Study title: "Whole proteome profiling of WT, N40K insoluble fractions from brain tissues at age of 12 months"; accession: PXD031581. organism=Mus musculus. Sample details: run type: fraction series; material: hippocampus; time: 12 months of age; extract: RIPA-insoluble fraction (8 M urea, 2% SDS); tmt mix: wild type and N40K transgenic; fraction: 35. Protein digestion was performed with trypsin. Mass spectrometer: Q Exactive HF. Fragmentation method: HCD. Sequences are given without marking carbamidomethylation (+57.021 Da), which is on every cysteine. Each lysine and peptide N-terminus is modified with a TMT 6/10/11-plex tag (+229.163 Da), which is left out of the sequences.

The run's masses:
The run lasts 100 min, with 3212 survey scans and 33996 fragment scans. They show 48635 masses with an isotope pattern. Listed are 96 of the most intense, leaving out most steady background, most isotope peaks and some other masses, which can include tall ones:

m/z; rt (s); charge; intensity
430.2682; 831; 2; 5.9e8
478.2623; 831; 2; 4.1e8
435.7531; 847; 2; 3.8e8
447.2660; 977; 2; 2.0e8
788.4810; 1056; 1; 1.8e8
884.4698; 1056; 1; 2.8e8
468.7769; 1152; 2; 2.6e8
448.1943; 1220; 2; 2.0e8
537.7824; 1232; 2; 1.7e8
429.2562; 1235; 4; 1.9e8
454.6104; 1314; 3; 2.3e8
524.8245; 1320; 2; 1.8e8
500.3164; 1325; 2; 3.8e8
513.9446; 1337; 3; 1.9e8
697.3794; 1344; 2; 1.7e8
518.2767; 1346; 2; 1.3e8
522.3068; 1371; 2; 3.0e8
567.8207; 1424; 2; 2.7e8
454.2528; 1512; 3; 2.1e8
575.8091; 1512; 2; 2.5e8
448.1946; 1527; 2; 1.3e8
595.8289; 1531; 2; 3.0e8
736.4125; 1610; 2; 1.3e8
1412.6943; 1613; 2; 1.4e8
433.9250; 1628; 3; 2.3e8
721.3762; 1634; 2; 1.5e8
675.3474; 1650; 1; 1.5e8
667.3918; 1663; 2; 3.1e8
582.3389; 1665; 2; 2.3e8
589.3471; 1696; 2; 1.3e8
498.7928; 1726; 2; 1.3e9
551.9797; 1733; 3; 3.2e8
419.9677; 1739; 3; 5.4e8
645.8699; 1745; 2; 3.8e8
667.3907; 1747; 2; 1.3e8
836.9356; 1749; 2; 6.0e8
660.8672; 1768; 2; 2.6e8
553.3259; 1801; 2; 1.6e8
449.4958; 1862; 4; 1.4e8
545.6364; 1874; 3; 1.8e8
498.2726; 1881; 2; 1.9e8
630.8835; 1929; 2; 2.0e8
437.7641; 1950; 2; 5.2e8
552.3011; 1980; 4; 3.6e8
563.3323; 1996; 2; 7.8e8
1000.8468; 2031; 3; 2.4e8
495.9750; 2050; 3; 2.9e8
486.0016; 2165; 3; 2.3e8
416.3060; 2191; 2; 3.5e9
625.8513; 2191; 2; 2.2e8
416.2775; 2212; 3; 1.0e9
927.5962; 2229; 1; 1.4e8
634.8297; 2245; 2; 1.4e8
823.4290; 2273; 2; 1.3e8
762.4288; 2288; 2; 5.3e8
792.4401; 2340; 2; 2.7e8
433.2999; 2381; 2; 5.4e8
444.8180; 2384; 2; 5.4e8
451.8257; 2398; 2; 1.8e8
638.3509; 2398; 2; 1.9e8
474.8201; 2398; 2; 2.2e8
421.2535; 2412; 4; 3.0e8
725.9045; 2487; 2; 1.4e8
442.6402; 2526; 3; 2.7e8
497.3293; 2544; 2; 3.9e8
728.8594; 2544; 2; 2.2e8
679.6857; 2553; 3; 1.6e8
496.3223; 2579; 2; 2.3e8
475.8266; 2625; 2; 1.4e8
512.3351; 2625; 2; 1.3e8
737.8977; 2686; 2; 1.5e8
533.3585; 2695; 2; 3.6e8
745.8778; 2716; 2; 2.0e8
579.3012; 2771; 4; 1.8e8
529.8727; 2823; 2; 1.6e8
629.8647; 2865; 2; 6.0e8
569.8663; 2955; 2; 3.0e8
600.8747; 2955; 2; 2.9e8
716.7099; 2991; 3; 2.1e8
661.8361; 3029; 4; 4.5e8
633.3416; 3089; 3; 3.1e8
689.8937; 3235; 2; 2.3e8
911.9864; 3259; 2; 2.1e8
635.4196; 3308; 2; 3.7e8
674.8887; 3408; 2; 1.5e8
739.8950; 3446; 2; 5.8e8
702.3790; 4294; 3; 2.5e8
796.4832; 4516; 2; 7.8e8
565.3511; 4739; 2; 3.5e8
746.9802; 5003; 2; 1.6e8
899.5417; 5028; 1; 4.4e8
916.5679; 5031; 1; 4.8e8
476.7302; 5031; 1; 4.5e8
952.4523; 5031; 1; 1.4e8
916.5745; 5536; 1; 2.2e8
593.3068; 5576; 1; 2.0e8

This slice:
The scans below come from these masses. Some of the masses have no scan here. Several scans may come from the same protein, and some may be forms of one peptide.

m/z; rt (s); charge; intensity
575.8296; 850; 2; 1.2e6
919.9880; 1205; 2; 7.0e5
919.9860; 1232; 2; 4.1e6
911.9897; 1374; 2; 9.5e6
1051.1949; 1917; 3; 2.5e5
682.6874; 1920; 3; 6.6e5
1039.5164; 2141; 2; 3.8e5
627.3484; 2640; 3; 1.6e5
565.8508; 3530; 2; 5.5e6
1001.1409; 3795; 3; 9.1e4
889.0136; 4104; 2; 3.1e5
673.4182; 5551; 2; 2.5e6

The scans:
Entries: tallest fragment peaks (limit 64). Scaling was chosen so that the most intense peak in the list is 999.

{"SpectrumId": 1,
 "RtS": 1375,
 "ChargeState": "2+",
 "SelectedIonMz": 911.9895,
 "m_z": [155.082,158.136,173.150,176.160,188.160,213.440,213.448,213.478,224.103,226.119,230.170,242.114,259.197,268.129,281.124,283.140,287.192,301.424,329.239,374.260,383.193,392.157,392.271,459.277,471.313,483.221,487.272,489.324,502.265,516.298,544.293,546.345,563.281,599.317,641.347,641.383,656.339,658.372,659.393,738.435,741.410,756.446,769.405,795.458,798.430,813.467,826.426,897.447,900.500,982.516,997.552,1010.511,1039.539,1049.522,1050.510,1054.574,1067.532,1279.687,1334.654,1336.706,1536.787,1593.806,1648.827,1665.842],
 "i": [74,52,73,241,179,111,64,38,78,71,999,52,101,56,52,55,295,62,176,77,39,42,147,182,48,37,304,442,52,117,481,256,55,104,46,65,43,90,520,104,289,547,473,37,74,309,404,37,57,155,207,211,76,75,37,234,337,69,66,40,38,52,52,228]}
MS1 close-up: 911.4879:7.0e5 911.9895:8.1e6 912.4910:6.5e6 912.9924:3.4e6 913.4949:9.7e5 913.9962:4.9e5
ID: GP(ox)SGPQGPSGPP(ox)GP(ox)K
Posterior probability: 0.75
Alternative assignments: something unlisted (0.25)
Source protein: Collagen alpha-1(I) chain (Col1a1, P11087), if the peptide is right
Fragment annotation:
  155.082 internal GP
  224.103 internal SGP-H2O
  226.119 internal PQ
  230.170 intact tag
  242.114 internal SGP
  259.197 a1
  268.129 internal GPP(ox)
  283.140 internal GPQ
  287.192 b1
  459.277 a3
  471.313 y2-H2O
  483.221 internal P(ox)SGPQ
  487.272 b3
  489.324 y2
  516.298 a4
  544.293 b4
  546.345 y3
  641.347 b5
  641.383 y4-H2O
  659.393 y4
  741.410 a6
  756.446 y5
  769.405 b6
  798.430 a7
  813.467 y6
  826.426 b7
  900.500 y7
  982.516 a9
  997.552 y8
  1010.511 b9
  1039.539 a10
  1049.522 b10-H2O
  1050.510 b10-NH3
  1054.574 y9
  1067.532 b10
  1279.687 y11
  1334.654 b13
  1336.706 y12
  1536.787 y14

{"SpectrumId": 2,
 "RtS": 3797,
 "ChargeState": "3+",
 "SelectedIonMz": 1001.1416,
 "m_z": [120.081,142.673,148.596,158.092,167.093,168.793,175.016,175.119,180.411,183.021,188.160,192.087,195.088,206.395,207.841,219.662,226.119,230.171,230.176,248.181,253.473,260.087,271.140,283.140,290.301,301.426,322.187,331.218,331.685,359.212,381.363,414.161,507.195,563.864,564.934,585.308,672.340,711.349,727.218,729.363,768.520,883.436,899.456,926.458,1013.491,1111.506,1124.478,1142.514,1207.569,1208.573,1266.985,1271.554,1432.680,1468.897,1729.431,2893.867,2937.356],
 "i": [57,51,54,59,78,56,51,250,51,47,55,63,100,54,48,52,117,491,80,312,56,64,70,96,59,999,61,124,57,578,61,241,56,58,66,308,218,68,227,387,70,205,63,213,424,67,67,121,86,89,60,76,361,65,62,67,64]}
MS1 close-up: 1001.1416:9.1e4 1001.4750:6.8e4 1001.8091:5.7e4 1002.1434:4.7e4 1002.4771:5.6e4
ID: EPESGPGSGDEAGGLPQGHSGTLMMAFR
Posterior probability: 0.90
Source protein: IQ motif and SEC7 domain-containing protein 3 (Iqsec3, Q3TES0)
Fragment annotation:
  120.081 immonium F
  158.092 y1-NH3
  167.093 internal GH-CO
  175.119 y1
  195.088 internal GH
  226.119 internal PQ
  230.171 intact tag
  260.087 internal SGD
  283.140 internal PQG
  322.187 y2
  331.218 a1
  359.212 b1
  414.161 internal PGSGD
  585.308 b3
  672.340 b4
  711.349 b5-H2O
  729.363 b5
  883.436 b7
  926.458 y8
  1013.491 y9
  1142.514 b10
  1207.569 y11
  1208.573 y11+i
  1271.554 b11
  1432.680 y13

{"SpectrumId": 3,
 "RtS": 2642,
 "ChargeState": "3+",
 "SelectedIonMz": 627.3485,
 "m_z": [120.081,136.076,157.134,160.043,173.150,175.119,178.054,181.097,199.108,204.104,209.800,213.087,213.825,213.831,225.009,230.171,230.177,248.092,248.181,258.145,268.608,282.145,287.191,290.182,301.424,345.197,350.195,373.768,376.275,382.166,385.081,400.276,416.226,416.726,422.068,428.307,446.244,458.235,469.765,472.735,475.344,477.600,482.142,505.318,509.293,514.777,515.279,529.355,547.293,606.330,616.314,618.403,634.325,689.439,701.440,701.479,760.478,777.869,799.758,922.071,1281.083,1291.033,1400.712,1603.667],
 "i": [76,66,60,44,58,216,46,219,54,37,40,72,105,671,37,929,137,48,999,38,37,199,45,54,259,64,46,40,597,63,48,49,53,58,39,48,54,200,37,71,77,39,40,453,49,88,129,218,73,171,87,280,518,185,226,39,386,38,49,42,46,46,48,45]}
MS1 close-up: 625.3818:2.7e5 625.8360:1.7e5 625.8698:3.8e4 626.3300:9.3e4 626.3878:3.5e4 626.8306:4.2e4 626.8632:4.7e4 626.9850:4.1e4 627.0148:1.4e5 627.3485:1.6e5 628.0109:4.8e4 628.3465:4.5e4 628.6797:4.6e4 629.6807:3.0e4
ID: DTTSPM(ox)ELAALEK
Posterior probability: 0.90
Source protein: Phosphofurin acidic cluster sorting protein 1 (Pacs1, Q8K212)
Fragment annotation:
  230.171 intact tag
  345.197 b1
  376.275 y1
  446.244 b2
  505.318 y2
  547.293 b3
  606.330 a4
  616.314 b4-H2O
  618.403 y3
  634.325 b4
  689.439 y4
  760.478 y5

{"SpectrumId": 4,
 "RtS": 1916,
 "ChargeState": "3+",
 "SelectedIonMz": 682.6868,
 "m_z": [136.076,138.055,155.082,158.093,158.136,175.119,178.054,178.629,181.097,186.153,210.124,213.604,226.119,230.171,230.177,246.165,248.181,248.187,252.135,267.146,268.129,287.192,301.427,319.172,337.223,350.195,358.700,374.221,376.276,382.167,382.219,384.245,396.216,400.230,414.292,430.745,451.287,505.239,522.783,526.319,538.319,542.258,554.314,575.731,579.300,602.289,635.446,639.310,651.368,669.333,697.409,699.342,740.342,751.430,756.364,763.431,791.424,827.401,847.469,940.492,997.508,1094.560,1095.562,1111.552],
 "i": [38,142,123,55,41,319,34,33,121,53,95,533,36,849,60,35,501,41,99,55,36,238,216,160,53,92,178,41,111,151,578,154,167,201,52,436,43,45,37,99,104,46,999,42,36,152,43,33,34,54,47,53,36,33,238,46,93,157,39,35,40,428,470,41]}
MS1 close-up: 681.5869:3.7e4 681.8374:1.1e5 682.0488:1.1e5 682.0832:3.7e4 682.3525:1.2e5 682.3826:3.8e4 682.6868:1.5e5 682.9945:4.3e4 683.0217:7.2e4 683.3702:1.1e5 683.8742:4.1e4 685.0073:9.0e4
ID: GPP(ox)GPM(ox)GPPGLAGPPGESGR
Posterior probability: 0.30
Alternative assignments: something unlisted (0.70)
Source protein: Collagen alpha-1(I) chain (Col1a1, P11087), if the peptide is right
Fragment annotation:
  158.093 y1-NH3
  175.119 y1
  226.119 internal AGP
  230.171 intact tag
  252.135 internal GPP
  268.129 internal PP(ox)G
  287.192 b1
  319.172 y3
  384.245 b2
  505.239 y5
  526.319 a4
  554.314 b4
  602.289 y6
  651.368 b5
  699.342 y7
  756.364 y8
  791.424 b7-CH4SO
  827.401 y9
  940.492 y10
  997.508 y11
  1094.560 y12
  1095.562 y12+i

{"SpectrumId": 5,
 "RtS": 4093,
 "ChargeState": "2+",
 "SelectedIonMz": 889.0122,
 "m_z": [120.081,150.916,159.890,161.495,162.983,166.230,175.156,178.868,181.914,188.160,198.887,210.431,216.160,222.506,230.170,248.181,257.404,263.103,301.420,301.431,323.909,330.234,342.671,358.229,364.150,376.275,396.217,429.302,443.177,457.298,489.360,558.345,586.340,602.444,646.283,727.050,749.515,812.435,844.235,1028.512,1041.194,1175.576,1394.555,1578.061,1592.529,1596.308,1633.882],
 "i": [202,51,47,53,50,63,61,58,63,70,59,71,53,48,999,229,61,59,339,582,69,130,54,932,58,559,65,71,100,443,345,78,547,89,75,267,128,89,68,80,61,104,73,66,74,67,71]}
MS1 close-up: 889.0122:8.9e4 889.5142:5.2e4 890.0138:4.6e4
ID: QVEPESEFIIK
Posterior probability: 0.99
Source protein: Cadherin-9 (Cdh9, P70407)
Fragment annotation:
  120.081 immonium F
  230.170 intact tag
  330.234 a1
  358.229 b1
  364.150 internal SEF
  376.275 y1
  429.302 a2
  443.177 internal EPES
  457.298 b2
  489.360 y2
  558.345 a3
  586.340 b3
  602.444 y3
  749.515 y4
  812.435 b5
  1028.512 b7
  1175.576 b8

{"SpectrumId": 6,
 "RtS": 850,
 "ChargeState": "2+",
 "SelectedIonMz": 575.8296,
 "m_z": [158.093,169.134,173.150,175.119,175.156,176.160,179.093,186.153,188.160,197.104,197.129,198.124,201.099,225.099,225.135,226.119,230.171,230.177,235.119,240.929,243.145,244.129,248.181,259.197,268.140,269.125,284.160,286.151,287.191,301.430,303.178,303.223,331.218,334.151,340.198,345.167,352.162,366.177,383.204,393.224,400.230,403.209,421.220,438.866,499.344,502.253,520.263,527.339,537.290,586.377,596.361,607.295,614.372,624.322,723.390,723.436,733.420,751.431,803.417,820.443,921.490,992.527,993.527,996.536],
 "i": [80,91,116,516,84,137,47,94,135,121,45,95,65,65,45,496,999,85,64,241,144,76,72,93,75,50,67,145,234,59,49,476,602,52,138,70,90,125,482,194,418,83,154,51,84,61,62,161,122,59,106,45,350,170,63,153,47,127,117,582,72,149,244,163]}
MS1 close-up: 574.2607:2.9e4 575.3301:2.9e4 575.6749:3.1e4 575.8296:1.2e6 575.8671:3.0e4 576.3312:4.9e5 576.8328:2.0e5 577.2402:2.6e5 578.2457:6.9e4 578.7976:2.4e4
ID: TPVSHPQR
Posterior probability: 0.99
Source protein: Uncharacterized protein KIAA1671 (Kiaa1671, Q8BRV5)
Fragment annotation:
  158.093 y1-NH3
  169.134 internal PV-CO
  175.119 y1
  197.104 internal SH-CO
  197.129 internal PV
  198.124 internal PQ-CO
  225.099 internal SH
  226.119 internal PQ
  230.171 intact tag
  235.119 internal HP
  284.160 internal PVS
  286.151 y2-NH3
  303.178 y2
  303.223 a1
  331.218 b1
  383.204 y3-NH3
  400.230 y3
  421.220 internal PVSH
  499.344 a3
  520.263 y4-NH3
  527.339 b3
  537.290 y4
  586.377 a4
  596.361 b4-H2O
  607.295 y5-NH3
  614.372 b4
  624.322 y5
  723.390 y6
  723.436 a5
  733.420 b5-H2O
  751.431 b5
  803.417 y7-NH3
  820.443 y7

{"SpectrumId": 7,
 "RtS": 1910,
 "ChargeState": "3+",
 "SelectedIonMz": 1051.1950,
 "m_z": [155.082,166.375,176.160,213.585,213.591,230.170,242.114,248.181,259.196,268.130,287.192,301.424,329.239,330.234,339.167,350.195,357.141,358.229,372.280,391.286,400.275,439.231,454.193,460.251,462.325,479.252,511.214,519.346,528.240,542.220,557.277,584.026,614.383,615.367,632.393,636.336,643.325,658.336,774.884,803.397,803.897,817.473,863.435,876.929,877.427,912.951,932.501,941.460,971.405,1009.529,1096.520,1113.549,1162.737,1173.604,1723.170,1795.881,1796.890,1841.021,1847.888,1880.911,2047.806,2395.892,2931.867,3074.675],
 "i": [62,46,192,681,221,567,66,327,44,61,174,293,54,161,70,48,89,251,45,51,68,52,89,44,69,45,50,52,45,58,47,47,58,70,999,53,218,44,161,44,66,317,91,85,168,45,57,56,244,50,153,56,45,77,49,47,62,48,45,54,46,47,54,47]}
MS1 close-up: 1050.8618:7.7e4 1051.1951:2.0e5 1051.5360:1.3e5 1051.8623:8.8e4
ID: GAP(ox)GDRGEAGPP(ox)GPAGFAGP(ox)P(ox)GADGQP(ox)GAK
Posterior probability: 0.35
Alternative assignments: something unlisted (0.65)
Source protein: Collagen alpha-1(I) chain (Col1a1, P11087), if the peptide is right
Fragment annotation:
  230.170 intact tag
  242.114 internal AP(ox)G
  259.196 a1
  268.130 internal GPP(ox)
  287.192 b1
  330.234 a2
  339.167 internal AGPP(ox)
  357.141 internal AP(ox)GD
  358.229 b2
  542.220 internal P(ox)GADGQ
  557.277 b10^2
  643.325 b5
  774.884 b15^2
  803.397 b16^2
  803.897 b16^2+i
  876.929 b17^2
  877.427 b17^2+i
  1096.520 b10-NH3
  1113.549 b10
  1880.911 b19

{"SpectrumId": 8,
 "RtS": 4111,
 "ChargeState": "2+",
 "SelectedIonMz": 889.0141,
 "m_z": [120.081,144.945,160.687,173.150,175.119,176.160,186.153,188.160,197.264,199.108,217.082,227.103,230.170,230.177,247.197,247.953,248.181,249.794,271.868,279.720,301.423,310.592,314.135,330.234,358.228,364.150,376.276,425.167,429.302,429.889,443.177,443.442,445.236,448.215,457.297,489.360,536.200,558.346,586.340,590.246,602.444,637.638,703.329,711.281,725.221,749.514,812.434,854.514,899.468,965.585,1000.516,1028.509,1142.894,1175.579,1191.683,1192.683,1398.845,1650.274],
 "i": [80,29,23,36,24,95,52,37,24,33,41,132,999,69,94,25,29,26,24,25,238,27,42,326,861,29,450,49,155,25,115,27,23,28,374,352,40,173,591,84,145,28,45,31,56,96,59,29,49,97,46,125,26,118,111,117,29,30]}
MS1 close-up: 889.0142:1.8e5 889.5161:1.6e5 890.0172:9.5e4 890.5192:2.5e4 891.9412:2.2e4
Same precursor as scan 5 and at about the same time. Shared peaks include that scan's b3, b5, b7, b8, y1, y2, y3 and y4.
ID: QVEPESEFIIK
Posterior probability: 0.99
Source protein: Cadherin-9 (Cdh9, P70407)
Fragment annotation:
  120.081 immonium F
  199.108 internal EP-CO
  217.082 internal ES
  227.103 internal EP
  230.170 intact tag
  314.135 internal PES
  330.234 a1
  358.228 b1
  364.150 internal SEF
  376.276 y1
  429.302 a2
  443.177 internal EPES
  457.297 b2
  489.360 y2
  558.346 a3
  586.340 b3
  590.246 internal PESEF
  602.444 y3
  703.329 internal PESEFI
  749.514 y4
  812.434 b5
  899.468 b6
  965.585 y6
  1000.516 a7
  1028.509 b7
  1175.579 b8
  1191.683 y8
  1192.683 y8+i

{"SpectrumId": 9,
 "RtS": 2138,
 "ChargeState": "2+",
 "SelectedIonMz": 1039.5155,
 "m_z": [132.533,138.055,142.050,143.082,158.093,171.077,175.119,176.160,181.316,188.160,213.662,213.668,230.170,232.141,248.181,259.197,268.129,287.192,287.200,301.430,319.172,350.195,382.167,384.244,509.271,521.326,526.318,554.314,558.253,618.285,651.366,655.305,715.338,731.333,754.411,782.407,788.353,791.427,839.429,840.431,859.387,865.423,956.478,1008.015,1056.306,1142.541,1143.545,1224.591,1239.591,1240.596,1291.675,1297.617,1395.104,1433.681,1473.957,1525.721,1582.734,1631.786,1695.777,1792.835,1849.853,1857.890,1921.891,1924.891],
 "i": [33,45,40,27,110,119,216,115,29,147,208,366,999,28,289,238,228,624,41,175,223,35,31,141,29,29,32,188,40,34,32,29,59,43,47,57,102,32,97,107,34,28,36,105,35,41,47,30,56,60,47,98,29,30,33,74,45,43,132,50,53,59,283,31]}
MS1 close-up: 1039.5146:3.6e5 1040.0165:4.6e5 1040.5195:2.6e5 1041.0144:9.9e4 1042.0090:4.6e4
ID: GPP(ox)GPMGPP(ox)GLAGP(ox)P(ox)GESGR
Posterior probability: 0.75
Alternative assignments: something unlisted (0.25)
Source protein: Collagen alpha-1(I) chain (Col1a1, P11087), if the peptide is right
Fragment annotation:
  158.093 y1-NH3
  175.119 y1
  230.170 intact tag
  232.141 y2
  259.197 a1
  268.129 internal PP(ox)G
  287.192 b1
  319.172 y3
  384.244 b2
  509.271 internal PP(ox)GLAG
  526.318 a4
  554.314 b4
  618.285 y6
  651.366 b5
  731.333 y7
  754.411 a6
  782.407 b6
  788.353 y8
  839.429 b7
  859.387 y9
  1142.541 y12
  1143.545 y12+i
  1239.591 y13
  1240.596 y13+i

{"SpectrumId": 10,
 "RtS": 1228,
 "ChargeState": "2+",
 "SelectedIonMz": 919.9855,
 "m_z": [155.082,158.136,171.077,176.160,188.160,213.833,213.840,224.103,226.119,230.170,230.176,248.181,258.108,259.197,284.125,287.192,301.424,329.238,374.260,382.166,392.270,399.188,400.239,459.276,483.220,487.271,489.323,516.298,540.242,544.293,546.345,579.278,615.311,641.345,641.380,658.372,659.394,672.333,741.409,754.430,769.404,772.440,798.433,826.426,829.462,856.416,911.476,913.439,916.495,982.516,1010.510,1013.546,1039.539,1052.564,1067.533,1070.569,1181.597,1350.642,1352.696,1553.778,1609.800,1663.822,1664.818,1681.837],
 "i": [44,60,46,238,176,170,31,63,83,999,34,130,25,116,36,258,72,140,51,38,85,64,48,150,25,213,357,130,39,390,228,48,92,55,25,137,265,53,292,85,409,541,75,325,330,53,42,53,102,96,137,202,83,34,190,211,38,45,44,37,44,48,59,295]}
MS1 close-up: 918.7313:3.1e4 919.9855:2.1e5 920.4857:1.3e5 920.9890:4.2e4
ID: GP(ox)SGPQGPSGP(ox)P(ox)GP(ox)K
Posterior probability: 0.90
Source protein: Collagen alpha-1(I) chain (Col1a1, P11087)
Fragment annotation:
  155.082 internal GP
  171.077 internal GP(ox)
  226.119 internal PQ
  230.170 intact tag
  258.108 internal P(ox)SG
  259.197 a1
  284.125 internal GP(ox)P(ox)
  287.192 b1
  400.239 b2
  459.276 a3
  483.220 internal P(ox)SGPQ
  487.271 b3
  489.323 y2
  516.298 a4
  540.242 internal P(ox)SGPQG
  544.293 b4
  546.345 y3
  641.345 b5
  641.380 y4-H2O
  659.394 y4
  741.409 a6
  769.404 b6
  772.440 y5
  798.433 a7
  826.426 b7
  829.462 y6
  911.476 prec-NH3^2
  916.495 y7
  982.516 a9
  1010.510 b9
  1013.546 y8
  1039.539 a10
  1052.564 y9-H2O
  1067.533 b10
  1070.569 y9
  1181.597 y10-NH3
  1350.642 b13
  1352.696 y12

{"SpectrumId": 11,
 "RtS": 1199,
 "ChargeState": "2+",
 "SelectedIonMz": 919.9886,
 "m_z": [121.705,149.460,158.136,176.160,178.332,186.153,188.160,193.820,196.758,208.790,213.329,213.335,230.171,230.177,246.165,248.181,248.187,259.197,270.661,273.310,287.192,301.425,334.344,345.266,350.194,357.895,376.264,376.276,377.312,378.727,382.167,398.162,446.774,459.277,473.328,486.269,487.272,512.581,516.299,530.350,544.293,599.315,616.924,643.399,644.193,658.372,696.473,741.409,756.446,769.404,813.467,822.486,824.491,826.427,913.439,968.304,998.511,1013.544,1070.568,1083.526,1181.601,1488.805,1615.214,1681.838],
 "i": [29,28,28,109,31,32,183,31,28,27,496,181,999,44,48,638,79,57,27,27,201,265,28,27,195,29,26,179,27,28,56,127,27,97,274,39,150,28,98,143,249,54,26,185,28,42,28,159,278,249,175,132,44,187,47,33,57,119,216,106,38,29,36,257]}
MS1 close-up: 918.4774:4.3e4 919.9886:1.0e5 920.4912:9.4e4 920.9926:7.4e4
The same precursor as scan 10 and at about the same time. A modification may sit on another residue here, which would move the fragments between the two sites. The peaks in common include that scan's b1, b3, b4, b6, b7, y8 and y9.
ID: GP(ox)SGPQGP(ox)SGP(ox)P(ox)GPK
Posterior probability: 0.75
Alternative assignments: something unlisted (0.25)
Source protein: Collagen alpha-1(I) chain (Col1a1, P11087), if the peptide is right
Fragment annotation:
  230.171 intact tag
  259.197 a1
  287.192 b1
  376.276 y1
  459.277 a3
  473.328 y2
  487.272 b3
  516.299 a4
  530.350 y3
  544.293 b4
  643.399 y4
  741.409 a6
  756.446 y5
  769.404 b6
  813.467 y6
  826.427 b7
  1013.544 y8
  1070.568 y9
  1083.526 b10
  1181.601 y10-NH3

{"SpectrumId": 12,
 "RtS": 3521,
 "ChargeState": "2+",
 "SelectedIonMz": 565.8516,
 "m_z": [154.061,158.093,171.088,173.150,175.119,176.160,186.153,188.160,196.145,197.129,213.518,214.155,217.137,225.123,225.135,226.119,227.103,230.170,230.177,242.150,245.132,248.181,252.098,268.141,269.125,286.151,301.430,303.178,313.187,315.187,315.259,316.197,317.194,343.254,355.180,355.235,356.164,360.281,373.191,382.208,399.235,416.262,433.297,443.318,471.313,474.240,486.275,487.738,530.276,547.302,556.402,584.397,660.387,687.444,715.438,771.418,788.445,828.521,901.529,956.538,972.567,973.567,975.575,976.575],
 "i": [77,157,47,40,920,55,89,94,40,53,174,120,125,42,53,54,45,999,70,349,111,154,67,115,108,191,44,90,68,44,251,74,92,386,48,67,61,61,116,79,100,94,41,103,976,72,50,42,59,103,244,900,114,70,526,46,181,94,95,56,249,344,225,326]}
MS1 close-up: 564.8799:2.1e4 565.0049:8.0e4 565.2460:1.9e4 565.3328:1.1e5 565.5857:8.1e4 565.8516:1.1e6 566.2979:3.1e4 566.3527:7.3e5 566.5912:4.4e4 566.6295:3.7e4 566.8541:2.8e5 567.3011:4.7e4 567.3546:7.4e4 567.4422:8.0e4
ID: LQIMLQR
Posterior probability: 0.99
Source protein: Phosphofurin acidic cluster sorting protein 1 (Pacs1, Q8K212) (or a close relative)
Fragment annotation:
  158.093 y1-NH3
  175.119 y1
  214.155 internal QI-CO
  217.137 internal IM-CO
  230.170 intact tag
  242.150 internal QI
  245.132 internal IM
  286.151 y2-NH3
  303.178 y2
  315.259 a1
  343.254 b1
  373.191 internal QIM
  399.235 y3-NH3
  416.262 y3
  443.318 a2
  471.313 b2
  486.275 internal QIML
  530.276 y4-NH3
  547.302 y4
  556.402 a3
  584.397 b3
  660.387 y5
  687.444 a4
  715.438 b4
  771.418 y6-NH3
  788.445 y6
  828.521 b5

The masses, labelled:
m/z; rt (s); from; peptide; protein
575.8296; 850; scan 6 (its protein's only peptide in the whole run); TPVSHPQR; Kiaa1671 (rests on one peptide)
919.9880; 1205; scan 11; GP(ox)SGPQGP(ox)SGP(ox)P(ox)GPK (uncertain); Col1a1, if the peptide is right
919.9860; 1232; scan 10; GP(ox)SGPQGPSGP(ox)P(ox)GP(ox)K; Col1a1
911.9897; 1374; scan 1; GP(ox)SGPQGPSGPP(ox)GP(ox)K (uncertain); Col1a1, if the peptide is right
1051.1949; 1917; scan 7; GAP(ox)GDRGEAGPP(ox)GPAGFAGP(ox)P(ox)GADGQP(ox)GAK (only a guess); Col1a1, if the peptide is right
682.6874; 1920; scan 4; GPP(ox)GPM(ox)GPPGLAGPPGESGR (only a guess); Col1a1, if the peptide is right
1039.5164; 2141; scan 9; GPP(ox)GPMGPP(ox)GLAGP(ox)P(ox)GESGR (uncertain); Col1a1, if the peptide is right
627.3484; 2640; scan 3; DTTSPM(ox)ELAALEK; Pacs1
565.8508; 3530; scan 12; LQIMLQR; Pacs1 (or a close relative)
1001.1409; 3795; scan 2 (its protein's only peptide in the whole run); EPESGPGSGDEAGGLPQGHSGTLMMAFR; Iqsec3 (rests on one peptide)
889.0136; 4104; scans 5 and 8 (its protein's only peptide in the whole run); QVEPESEFIIK; Cdh9 (rests on one peptide)
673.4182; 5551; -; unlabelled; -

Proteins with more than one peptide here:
- Scans 3 and 12: 2 peptides of Phosphofurin acidic cluster sorting protein 1 (Pacs1, Q8K212). These scans cover residues 188-194 and 425-437 of its 961 residues. 1 of the peptides could also come from a close relative.